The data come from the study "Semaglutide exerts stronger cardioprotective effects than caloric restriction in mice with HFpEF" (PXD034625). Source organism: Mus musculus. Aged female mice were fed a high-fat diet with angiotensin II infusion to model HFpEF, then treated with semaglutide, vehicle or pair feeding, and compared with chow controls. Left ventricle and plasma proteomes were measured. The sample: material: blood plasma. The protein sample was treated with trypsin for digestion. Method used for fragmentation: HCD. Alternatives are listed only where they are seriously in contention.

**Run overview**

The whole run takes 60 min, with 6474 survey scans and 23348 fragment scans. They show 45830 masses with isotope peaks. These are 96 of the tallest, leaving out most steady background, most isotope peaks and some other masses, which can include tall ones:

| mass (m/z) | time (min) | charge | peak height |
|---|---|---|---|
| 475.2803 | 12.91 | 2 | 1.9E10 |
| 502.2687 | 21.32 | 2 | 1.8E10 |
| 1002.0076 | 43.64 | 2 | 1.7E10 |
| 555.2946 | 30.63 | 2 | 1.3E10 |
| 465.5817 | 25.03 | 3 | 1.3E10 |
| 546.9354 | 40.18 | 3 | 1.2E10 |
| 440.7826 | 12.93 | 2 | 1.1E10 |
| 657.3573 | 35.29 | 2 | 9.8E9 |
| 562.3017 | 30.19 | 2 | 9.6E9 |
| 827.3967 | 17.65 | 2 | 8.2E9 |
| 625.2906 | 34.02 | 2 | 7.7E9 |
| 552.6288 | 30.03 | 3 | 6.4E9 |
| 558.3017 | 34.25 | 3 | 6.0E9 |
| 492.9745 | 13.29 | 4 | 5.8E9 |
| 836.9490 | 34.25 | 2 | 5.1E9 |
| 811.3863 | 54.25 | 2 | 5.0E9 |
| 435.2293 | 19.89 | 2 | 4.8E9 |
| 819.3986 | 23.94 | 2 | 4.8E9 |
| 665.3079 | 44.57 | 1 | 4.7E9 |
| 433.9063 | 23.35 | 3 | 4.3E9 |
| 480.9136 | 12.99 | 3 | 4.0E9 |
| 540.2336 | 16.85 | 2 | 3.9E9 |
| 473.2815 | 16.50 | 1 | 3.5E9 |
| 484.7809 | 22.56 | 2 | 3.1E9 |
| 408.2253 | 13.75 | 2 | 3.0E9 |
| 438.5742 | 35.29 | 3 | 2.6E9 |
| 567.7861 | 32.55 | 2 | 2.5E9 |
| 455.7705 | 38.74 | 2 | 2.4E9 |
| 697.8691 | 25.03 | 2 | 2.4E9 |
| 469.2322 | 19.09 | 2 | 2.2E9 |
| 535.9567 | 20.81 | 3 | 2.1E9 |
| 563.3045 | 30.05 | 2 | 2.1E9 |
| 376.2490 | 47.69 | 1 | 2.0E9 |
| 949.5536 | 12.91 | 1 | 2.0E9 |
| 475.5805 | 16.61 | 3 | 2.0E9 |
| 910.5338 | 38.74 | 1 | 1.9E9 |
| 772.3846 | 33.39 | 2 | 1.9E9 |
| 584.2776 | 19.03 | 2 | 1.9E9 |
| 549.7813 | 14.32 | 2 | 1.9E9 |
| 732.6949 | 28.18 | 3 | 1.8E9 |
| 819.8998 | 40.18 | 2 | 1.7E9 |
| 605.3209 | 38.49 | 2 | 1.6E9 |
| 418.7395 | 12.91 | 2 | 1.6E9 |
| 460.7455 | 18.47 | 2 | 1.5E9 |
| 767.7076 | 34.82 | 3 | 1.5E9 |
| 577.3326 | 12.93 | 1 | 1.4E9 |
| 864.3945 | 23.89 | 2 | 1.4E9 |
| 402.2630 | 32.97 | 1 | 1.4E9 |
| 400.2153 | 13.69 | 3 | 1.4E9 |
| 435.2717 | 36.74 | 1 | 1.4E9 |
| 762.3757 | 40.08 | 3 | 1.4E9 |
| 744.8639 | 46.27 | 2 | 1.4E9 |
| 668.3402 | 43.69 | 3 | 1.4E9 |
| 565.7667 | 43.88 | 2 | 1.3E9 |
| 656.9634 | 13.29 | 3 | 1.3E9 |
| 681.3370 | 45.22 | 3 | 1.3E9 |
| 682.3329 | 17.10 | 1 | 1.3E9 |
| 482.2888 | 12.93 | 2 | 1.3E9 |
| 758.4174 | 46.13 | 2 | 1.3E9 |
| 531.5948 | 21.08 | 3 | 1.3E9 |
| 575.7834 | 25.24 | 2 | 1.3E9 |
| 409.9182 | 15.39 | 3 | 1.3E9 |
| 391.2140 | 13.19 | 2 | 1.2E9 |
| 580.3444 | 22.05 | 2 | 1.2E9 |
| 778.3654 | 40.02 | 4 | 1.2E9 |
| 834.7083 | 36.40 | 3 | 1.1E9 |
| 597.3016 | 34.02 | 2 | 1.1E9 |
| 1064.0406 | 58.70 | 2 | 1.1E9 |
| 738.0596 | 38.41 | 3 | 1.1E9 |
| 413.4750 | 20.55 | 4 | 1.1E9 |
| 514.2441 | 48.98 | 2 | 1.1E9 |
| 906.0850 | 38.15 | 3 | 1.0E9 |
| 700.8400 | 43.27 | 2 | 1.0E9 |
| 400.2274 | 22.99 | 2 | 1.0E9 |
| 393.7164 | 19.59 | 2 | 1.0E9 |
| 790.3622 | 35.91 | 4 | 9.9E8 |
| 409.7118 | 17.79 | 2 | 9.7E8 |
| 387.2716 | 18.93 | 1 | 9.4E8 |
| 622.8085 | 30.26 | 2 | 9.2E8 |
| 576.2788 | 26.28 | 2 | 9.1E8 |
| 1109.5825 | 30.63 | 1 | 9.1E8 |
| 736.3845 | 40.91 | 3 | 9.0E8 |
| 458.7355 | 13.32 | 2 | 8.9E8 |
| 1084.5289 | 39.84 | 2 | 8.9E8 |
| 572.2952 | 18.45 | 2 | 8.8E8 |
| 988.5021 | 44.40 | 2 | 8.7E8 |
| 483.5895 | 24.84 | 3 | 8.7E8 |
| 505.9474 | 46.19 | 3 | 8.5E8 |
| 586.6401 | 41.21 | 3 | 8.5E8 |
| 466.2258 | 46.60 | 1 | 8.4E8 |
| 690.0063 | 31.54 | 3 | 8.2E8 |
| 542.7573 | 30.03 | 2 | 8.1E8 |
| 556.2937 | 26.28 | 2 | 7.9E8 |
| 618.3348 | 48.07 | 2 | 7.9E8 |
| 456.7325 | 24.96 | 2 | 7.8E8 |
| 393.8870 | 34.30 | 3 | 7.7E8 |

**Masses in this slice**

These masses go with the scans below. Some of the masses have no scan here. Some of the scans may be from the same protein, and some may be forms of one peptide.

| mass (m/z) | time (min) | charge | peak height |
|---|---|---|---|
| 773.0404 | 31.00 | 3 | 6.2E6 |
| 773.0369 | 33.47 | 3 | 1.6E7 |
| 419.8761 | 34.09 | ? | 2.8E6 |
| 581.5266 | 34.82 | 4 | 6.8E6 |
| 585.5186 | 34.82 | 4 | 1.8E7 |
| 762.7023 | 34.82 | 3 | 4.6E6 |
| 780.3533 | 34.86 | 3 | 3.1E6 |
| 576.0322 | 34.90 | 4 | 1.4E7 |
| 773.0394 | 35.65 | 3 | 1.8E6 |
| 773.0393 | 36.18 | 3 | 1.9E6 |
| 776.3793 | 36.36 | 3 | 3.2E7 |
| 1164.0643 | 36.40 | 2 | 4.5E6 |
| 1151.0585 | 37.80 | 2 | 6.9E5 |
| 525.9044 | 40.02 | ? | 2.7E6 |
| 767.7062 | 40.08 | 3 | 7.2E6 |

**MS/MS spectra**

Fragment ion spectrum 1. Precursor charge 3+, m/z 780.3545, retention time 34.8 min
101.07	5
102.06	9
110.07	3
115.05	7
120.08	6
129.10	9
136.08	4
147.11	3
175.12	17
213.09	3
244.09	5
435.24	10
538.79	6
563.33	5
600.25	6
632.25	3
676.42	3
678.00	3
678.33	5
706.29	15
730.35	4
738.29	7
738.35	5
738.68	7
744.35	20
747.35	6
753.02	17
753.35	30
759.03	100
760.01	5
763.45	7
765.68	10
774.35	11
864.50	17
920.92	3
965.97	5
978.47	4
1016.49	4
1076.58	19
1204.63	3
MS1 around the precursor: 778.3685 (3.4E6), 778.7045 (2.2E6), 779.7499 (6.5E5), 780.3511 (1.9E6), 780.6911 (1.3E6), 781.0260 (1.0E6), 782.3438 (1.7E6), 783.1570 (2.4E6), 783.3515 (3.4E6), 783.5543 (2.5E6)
Candidate: GGETSEM(ox)YLIQPDTSIKPYR + a calcium ion in place of two protons (+37.947 Da) (site open) - 0.90
Source protein: Fibrinogen beta chain (Fgb, Q8K0E8)
Annotated peaks:
m/z 101.07: Imm-Q
m/z 102.06: Imm-E
m/z 115.05: b2
m/z 136.08: Imm-Y
m/z 175.12: y1
m/z 244.09: b3
m/z 435.24: y3
m/z 538.79: y9++
m/z 563.33: y4
m/z 676.42: y5
m/z 759.03: parent-CH4SO+++
m/z 763.45: y6
m/z 774.35: parent-H2O+++
m/z 864.50: y7
m/z 1076.58: y9
m/z 1204.63: y10

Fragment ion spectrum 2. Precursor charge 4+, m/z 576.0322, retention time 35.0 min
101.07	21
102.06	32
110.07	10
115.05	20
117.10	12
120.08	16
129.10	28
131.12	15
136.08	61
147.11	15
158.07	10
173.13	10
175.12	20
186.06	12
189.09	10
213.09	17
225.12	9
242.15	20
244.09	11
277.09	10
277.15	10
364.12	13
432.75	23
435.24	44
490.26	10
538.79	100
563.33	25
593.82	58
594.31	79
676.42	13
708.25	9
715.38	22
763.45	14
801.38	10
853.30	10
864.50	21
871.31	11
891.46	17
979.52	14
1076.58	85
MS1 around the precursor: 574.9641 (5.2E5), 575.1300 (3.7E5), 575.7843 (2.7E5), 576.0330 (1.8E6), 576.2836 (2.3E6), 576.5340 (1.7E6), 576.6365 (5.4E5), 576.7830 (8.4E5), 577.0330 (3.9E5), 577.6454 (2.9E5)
Against scan 1, this peptide measures about 37.94 Da lighter. The peaks in common include that scan's y1, y3, y4, y5, y6, y7, y9 and y9++.
Candidate: GGETSEM(ox)YLIQPDTSIKPYR - 0.99
Source protein: Fibrinogen beta chain (Fgb, Q8K0E8)
Annotated peaks:
m/z 101.07: Imm-Q
m/z 102.06: Imm-E
m/z 115.05: b2
m/z 136.08: Imm-Y
m/z 175.12: y1
m/z 189.09: int. TS
m/z 213.09: int. PD
m/z 242.15: int. IQ
m/z 244.09: b3
m/z 277.09: int. EM(ox)
m/z 277.15: int. YL
m/z 364.12: int. SEM(ox)
m/z 432.75: y7++
m/z 435.24: y3
m/z 490.26: y8++
m/z 538.79: y9++
m/z 563.33: y4
m/z 593.82: y10-H2O++
m/z 594.31: y10-NH3++
m/z 676.42: y5
m/z 708.25: b7
m/z 763.45: y6
m/z 853.30: b8-H2O
m/z 864.50: y7
m/z 871.31: b8
m/z 979.52: y8
m/z 1076.58: y9

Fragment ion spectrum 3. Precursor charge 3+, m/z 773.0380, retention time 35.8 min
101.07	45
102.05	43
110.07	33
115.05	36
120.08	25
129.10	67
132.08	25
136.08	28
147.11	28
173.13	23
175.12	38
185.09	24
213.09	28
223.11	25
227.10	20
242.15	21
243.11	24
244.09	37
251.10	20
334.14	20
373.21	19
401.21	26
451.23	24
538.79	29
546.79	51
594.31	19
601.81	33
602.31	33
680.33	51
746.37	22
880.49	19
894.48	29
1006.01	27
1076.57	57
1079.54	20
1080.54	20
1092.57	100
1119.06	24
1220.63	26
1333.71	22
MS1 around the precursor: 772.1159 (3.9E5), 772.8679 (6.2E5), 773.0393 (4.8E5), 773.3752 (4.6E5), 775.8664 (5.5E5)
Candidate: GGETSEM(ox)YLIQPDTSIKP(ox)YR - 0.40
Source protein: Fibrinogen beta chain (Fgb, Q8K0E8), if the peptide is right
Annotated peaks:
m/z 101.07: Imm-Q
m/z 102.05: Imm-E
m/z 115.05: b2
m/z 136.08: Imm-Y
m/z 175.12: y1
m/z 244.09: b3
m/z 451.23: y3
m/z 546.79: y9++
m/z 601.81: y10-H2O++
m/z 602.31: y10-NH3++
m/z 880.49: y7
m/z 1092.57: y9
m/z 1220.63: y10
m/z 1333.71: y11

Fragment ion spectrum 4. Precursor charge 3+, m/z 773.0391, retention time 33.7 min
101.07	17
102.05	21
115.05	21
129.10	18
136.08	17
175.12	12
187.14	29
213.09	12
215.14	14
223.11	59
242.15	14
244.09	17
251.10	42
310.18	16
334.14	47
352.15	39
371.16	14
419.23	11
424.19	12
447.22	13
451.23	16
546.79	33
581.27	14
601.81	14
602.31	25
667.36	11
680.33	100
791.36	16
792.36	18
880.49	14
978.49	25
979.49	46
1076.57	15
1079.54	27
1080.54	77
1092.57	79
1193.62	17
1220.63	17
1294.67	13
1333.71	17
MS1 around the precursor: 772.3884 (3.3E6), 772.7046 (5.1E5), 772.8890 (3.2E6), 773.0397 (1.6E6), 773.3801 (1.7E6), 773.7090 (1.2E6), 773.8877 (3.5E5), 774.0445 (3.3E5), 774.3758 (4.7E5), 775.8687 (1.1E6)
Candidate: GGETSEM(ox)YLIQPDTSIKP(ox)YR - 0.40
Source protein: Fibrinogen beta chain (Fgb, Q8K0E8), if the peptide is right
Annotated peaks:
m/z 101.07: Imm-Q
m/z 102.05: Imm-E
m/z 115.05: b2
m/z 136.08: Imm-Y
m/z 175.12: y1
m/z 244.09: b3
m/z 424.19: int. M(ox)YL
m/z 451.23: y3
m/z 546.79: y9++
m/z 601.81: y10-H2O++
m/z 602.31: y10-NH3++
m/z 667.36: y11++
m/z 880.49: y7
m/z 978.49: y8-NH3
m/z 1092.57: y9
m/z 1220.63: y10
m/z 1333.71: y11

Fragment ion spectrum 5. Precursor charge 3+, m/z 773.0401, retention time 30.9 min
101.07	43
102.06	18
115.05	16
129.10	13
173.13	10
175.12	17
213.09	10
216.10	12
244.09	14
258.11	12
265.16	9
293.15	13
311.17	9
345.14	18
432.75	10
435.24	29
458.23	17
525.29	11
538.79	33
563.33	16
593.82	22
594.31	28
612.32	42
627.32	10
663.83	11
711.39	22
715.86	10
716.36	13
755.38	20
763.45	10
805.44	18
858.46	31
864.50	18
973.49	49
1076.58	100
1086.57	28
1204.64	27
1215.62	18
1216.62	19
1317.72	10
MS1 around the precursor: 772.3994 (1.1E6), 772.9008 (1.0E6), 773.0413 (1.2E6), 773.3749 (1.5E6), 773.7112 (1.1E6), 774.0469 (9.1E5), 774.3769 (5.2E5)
Compared with scan 2, the neutral mass is about 16.00 Da heavier. Recurring here: scan 2's y1, y3, y4, y6, y7, y7++, y9 and y9++.
Candidate: GGETSEM(diox)YLIQPDTSIKPYR - 0.85
Source protein: Fibrinogen beta chain (Fgb, Q8K0E8)
Annotated peaks:
m/z 101.07: Imm-Q
m/z 102.06: Imm-E
m/z 115.05: b2
m/z 175.12: y1
m/z 213.09: int. PD
m/z 216.10: a3
m/z 244.09: b3
m/z 345.14: b4
m/z 432.75: y7++
m/z 435.24: y3
m/z 538.79: y9++
m/z 563.33: y4
m/z 593.82: y10-H2O++
m/z 594.31: y10-NH3++
m/z 763.45: y6
m/z 864.50: y7
m/z 1076.58: y9
m/z 1204.64: y10
m/z 1317.72: y11

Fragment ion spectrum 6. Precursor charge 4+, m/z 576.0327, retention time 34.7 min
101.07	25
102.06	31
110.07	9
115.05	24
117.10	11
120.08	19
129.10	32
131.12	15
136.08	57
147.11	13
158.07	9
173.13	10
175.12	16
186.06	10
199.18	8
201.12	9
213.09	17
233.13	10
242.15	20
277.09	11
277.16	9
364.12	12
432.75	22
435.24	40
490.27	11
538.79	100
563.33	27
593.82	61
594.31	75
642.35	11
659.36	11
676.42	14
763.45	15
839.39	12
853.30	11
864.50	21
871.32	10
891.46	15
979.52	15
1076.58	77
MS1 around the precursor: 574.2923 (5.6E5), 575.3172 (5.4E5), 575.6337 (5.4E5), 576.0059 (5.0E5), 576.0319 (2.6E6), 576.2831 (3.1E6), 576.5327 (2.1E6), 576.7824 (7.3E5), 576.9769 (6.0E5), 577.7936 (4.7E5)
The same precursor as scan 2 and at about the same time. Shared peaks include scan 2's y5, y6, y7, y7++, y8, y8++, y9 and y9++.
Candidate: GGETSEM(ox)YLIQPDTSIKPYR - 0.99
Source protein: Fibrinogen beta chain (Fgb, Q8K0E8)
Annotated peaks:
m/z 101.07: Imm-Q
m/z 102.06: Imm-E
m/z 115.05: b2
m/z 136.08: Imm-Y
m/z 173.13: int. SI-CO
m/z 175.12: y1
m/z 201.12: int. SI
m/z 213.09: int. PD
m/z 242.15: int. IQ
m/z 277.09: int. EM(ox)
m/z 277.16: int. YL
m/z 364.12: int. SEM(ox)
m/z 432.75: y7++
m/z 435.24: y3
m/z 490.27: y8++
m/z 538.79: y9++
m/z 563.33: y4
m/z 593.82: y10-H2O++
m/z 594.31: y10-NH3++
m/z 642.35: int. PDTSIK
m/z 659.36: y11++
m/z 676.42: y5
m/z 763.45: y6
m/z 853.30: b8-H2O
m/z 864.50: y7
m/z 871.32: b8
m/z 979.52: y8
m/z 1076.58: y9

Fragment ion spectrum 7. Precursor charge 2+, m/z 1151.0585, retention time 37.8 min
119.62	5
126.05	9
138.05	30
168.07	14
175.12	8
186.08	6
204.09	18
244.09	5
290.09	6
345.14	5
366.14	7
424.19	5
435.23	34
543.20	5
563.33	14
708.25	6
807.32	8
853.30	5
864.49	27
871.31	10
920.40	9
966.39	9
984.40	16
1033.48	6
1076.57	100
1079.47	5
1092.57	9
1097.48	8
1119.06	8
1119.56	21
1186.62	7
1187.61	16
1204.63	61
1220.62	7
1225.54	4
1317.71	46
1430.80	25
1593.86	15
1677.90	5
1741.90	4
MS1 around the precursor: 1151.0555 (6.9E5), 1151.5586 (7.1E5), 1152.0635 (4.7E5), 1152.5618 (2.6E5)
The same neutral mass as scan 6, in a different charge state, but 3 min later. The peaks in common include that scan's b8, y1, y3, y4, y7 and y9.
Candidate: GGETSEM(ox)YLIQPDTSIKPYR - 0.99
Source protein: Fibrinogen beta chain (Fgb, Q8K0E8)
Annotated peaks:
m/z 175.12: y1
m/z 244.09: b3
m/z 345.14: b4
m/z 424.19: int. M(ox)YL
m/z 435.23: y3
m/z 543.20: b6-H2O
m/z 563.33: y4
m/z 708.25: b7
m/z 807.32: b8-CH4SO
m/z 853.30: b8-H2O
m/z 864.49: y7
m/z 871.31: b8
m/z 920.40: b9-CH4SO
m/z 966.39: b9-H2O
m/z 984.40: b9
m/z 1033.48: b10-CH4SO
m/z 1076.57: y9
m/z 1079.47: b10-H2O
m/z 1097.48: b10
m/z 1119.06: parent-CH4SO++
m/z 1119.56: parent-CH4SO++ isotope
m/z 1186.62: y10-H2O
m/z 1187.61: y10-NH3
m/z 1204.63: y10
m/z 1225.54: b11
m/z 1317.71: y11
m/z 1430.80: y12
m/z 1593.86: y13

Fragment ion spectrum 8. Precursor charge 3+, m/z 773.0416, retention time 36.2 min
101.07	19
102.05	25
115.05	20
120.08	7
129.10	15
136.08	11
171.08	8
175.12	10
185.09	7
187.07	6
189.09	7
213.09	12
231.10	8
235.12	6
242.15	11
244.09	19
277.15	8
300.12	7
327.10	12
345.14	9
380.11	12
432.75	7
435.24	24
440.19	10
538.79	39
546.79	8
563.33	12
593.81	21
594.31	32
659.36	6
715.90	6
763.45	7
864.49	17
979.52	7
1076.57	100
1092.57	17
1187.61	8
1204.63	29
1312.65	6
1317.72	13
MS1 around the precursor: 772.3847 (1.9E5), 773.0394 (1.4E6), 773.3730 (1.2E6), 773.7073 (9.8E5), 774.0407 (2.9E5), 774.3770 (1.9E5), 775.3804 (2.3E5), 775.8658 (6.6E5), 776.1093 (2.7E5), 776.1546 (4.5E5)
Same precursor as scan 5, but 5 min later. Shared peaks include scan 5's y4, y6, y7, y7++, y9, y9++, y10 and y11.
Candidate: GGETSEM(diox)YLIQPDTSIKPYR - 0.85
Source protein: Fibrinogen beta chain (Fgb, Q8K0E8)
Annotated peaks:
m/z 101.07: Imm-Q
m/z 102.05: Imm-E
m/z 115.05: b2
m/z 136.08: Imm-Y
m/z 171.08: int. TS-H2O
m/z 175.12: y1
m/z 185.09: int. PD-CO
m/z 187.07: int. GE
m/z 189.09: int. TS
m/z 213.09: int. PD
m/z 231.10: int. ET
m/z 242.15: int. IQ
m/z 244.09: b3
m/z 277.15: int. YL
m/z 327.10: int. M(diox)Y
m/z 345.14: b4
m/z 380.11: int. SEM(diox)
m/z 432.75: y7++
m/z 435.24: y3
m/z 440.19: int. M(diox)YL
m/z 538.79: y9++
m/z 563.33: y4
m/z 593.81: y10-H2O++
m/z 594.31: y10-NH3++
m/z 659.36: y11++
m/z 715.90: y12++
m/z 763.45: y6
m/z 864.49: y7
m/z 979.52: y8
m/z 1076.57: y9
m/z 1187.61: y10-NH3
m/z 1204.63: y10
m/z 1317.72: y11

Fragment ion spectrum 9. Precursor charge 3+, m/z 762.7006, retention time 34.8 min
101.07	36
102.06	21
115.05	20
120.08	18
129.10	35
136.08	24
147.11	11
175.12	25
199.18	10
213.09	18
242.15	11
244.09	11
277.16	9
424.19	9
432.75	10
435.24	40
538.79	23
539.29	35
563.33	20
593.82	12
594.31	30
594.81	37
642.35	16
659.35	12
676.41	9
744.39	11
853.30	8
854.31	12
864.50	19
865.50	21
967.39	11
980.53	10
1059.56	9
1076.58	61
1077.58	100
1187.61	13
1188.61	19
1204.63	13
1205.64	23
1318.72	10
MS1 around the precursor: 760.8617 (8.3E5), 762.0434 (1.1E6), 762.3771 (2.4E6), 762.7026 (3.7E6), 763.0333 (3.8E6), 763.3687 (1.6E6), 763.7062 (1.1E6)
Candidate: GGETSEMYLIQ(deam)PDTSIKPYR - 0.45 / GGETSEMYLIQPDTSIKPYR with an M+1 precursor - 0.30
The 1 Da shift has two readings: isotope or deamidation.
Source protein: Fibrinogen beta chain (Fgb, Q8K0E8), if the peptide is right
Annotated peaks (first sequence):
m/z 102.06: Imm-E
m/z 115.05: b2
m/z 136.08: Imm-Y
m/z 175.12: y1
m/z 213.09: int. PD
m/z 244.09: b3
m/z 277.16: int. YL
m/z 432.75: y7++
m/z 435.24: y3
m/z 538.79: y9++
m/z 563.33: y4
m/z 594.31: y10-H2O++
m/z 594.81: y10-H2O++ isotope
m/z 642.35: int. PDTSIK
m/z 676.41: y5
m/z 864.50: y7
m/z 865.50: y7 isotope
m/z 1076.58: y9
m/z 1187.61: y10-H2O
m/z 1188.61: y10-H2O isotope

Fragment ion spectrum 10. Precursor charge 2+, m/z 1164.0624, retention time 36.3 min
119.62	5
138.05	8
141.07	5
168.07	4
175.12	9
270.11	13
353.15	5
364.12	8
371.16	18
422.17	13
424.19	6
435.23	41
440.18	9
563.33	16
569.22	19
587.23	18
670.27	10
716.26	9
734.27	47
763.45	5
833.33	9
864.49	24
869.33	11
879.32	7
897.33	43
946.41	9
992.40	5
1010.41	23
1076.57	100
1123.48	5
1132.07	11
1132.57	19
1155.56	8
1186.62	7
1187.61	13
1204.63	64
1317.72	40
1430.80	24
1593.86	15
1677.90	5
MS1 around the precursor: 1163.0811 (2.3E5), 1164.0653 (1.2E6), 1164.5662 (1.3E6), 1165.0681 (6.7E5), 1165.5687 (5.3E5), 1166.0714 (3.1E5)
Relative to scan 7, the neutral mass is about 26.01 Da heavier. Recurring here: scan 7's y3, y4, y7, y9, y10, y11, y12 and y13. Shifted by that mass: that scan's b3 to 270.11, b4 to 371.16, b7 to 734.27, b8 to 897.33, b9 to 1010.41.
Candidate: (+26)-GGETSEM(ox)YLIQPDTSIKPYR - 0.85
Source protein: Fibrinogen beta chain (Fgb, Q8K0E8)
Annotated peaks:
m/z 141.07: b2
m/z 175.12: y1
m/z 270.11: b3
m/z 353.15: b4-H2O
m/z 364.12: int. SEM(ox)
m/z 371.16: b4
m/z 424.19: int. M(ox)YL
m/z 435.23: y3
m/z 440.18: b5-H2O
m/z 563.33: y4
m/z 569.22: b6-H2O
m/z 587.23: b6
m/z 670.27: b7-CH4SO
m/z 716.26: b7-H2O
m/z 734.27: b7
m/z 763.45: y6
m/z 833.33: b8-CH4SO
m/z 864.49: y7
m/z 869.33: a8
m/z 879.32: b8-H2O
m/z 897.33: b8
m/z 946.41: b9-CH4SO
m/z 992.40: b9-H2O
m/z 1010.41: b9
m/z 1076.57: y9
m/z 1132.07: parent-CH4SO++
m/z 1132.57: parent-CH4SO++ isotope
m/z 1155.56: parent-NH3++
m/z 1186.62: y10-H2O
m/z 1187.61: y10-NH3
m/z 1204.63: y10
m/z 1317.72: y11
m/z 1430.80: y12
m/z 1593.86: y13

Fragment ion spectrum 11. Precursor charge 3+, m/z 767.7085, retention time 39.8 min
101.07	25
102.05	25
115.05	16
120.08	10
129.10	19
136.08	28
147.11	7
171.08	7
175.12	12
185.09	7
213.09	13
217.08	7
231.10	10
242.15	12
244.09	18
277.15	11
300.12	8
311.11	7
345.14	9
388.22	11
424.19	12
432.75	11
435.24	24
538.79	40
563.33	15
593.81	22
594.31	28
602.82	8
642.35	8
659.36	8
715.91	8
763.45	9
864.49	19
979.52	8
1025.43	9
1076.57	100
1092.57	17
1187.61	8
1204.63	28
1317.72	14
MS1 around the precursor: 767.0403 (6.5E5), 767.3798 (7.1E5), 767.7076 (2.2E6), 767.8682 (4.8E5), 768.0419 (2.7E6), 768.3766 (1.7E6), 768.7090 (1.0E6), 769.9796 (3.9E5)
Same neutral mass as scan 7, in a different charge state, but 2 min later. The peaks in common include scan 7's b4, y1, y3, y4, y7, y9, y10 and y11.
Candidate: GGETSEM(ox)YLIQPDTSIKPYR - 0.99
Source protein: Fibrinogen beta chain (Fgb, Q8K0E8)
Annotated peaks:
m/z 101.07: Imm-Q
m/z 102.05: Imm-E
m/z 115.05: b2
m/z 136.08: Imm-Y
m/z 175.12: y1
m/z 185.09: int. PD-CO
m/z 213.09: int. PD
m/z 217.08: int. SE
m/z 231.10: int. ET
m/z 242.15: int. IQ
m/z 244.09: b3
m/z 277.15: int. YL
m/z 311.11: int. M(ox)Y
m/z 345.14: b4
m/z 424.19: int. M(ox)YL
m/z 432.75: y7++
m/z 435.24: y3
m/z 538.79: y9++
m/z 563.33: y4
m/z 593.81: y10-H2O++
m/z 594.31: y10-NH3++
m/z 602.82: y10++
m/z 642.35: int. PDTSIK
m/z 659.36: y11++
m/z 715.91: y12++
m/z 763.45: y6
m/z 864.49: y7
m/z 979.52: y8
m/z 1076.57: y9
m/z 1187.61: y10-NH3
m/z 1204.63: y10
m/z 1317.72: y11

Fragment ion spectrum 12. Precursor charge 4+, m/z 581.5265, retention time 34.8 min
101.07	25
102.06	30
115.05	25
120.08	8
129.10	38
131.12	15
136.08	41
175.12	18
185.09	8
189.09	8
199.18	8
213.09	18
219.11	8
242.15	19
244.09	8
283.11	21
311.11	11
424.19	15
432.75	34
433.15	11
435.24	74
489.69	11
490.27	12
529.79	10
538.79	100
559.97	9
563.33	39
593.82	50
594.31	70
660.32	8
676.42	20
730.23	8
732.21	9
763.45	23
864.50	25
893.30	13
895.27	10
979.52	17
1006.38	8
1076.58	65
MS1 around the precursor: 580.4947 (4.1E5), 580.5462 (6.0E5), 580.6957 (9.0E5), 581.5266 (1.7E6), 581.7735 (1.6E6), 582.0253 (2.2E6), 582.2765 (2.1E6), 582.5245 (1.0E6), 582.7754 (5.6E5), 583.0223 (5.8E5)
Compared with scan 11, the neutral mass is about 21.97 Da heavier. The peaks in common include that scan's y3, y4, y6, y7, y7++, y8, y9 and y9++.
Candidate: GGETSEM(ox)YLIQPDTSIKPYR + a sodium ion in place of a proton (+21.982 Da) (site open) - 0.90
Source protein: Fibrinogen beta chain (Fgb, Q8K0E8)
Annotated peaks:
m/z 101.07: Imm-Q
m/z 102.06: Imm-E
m/z 115.05: b2
m/z 136.08: Imm-Y
m/z 175.12: y1
m/z 185.09: int. PD-CO
m/z 189.09: int. TS
m/z 213.09: int. PD
m/z 242.15: int. IQ
m/z 244.09: b3
m/z 283.11: int. M(ox)Y-CO
m/z 311.11: int. M(ox)Y
m/z 424.19: int. M(ox)YL
m/z 432.75: y7++
m/z 435.24: y3
m/z 490.27: y8++
m/z 529.79: y9-H2O++
m/z 538.79: y9++
m/z 563.33: y4
m/z 593.82: y10-H2O++
m/z 594.31: y10-NH3++
m/z 660.32: y16+++
m/z 676.42: y5
m/z 730.23: b7
m/z 763.45: y6
m/z 864.50: y7
m/z 893.30: b8
m/z 979.52: y8
m/z 1006.38: b9
m/z 1076.58: y9

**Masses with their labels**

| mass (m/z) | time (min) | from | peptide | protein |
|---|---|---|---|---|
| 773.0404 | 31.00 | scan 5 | GGETSEM(diox)YLIQPDTSIKPYR | Fgb |
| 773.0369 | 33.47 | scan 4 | GGETSEM(ox)YLIQPDTSIKP(ox)YR (only a guess) | Fgb, if the peptide is right |
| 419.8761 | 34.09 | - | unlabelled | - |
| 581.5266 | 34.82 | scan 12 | GGETSEM(ox)YLIQPDTSIKPYR and a sodium ion in place of a proton (+21.982 Da), position not fixed by the fragments | Fgb |
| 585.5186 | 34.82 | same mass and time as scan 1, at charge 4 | GGETSEM(ox)YLIQPDTSIKPYR + a calcium ion in place of two protons (+37.947 Da) (site open) | Fgb |
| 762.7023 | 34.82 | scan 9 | GGETSEMYLIQ(deam)PDTSIKPYR (only a guess) | Fgb, if the peptide is right |
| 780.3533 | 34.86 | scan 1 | GGETSEM(ox)YLIQPDTSIKPYR and a calcium ion in place of two protons (+37.947 Da), position not fixed by the fragments | Fgb |
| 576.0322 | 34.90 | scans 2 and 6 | GGETSEM(ox)YLIQPDTSIKPYR | Fgb |
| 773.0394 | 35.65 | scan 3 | GGETSEM(ox)YLIQPDTSIKP(ox)YR (only a guess) | Fgb, if the peptide is right |
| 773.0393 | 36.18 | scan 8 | GGETSEM(diox)YLIQPDTSIKPYR | Fgb |
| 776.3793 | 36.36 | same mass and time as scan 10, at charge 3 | (+26)-GGETSEM(ox)YLIQPDTSIKPYR | Fgb |
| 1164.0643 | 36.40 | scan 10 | (+26)-GGETSEM(ox)YLIQPDTSIKPYR | Fgb |
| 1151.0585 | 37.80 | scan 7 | GGETSEM(ox)YLIQPDTSIKPYR | Fgb |
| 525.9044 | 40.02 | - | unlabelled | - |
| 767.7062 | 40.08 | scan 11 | GGETSEM(ox)YLIQPDTSIKPYR | Fgb |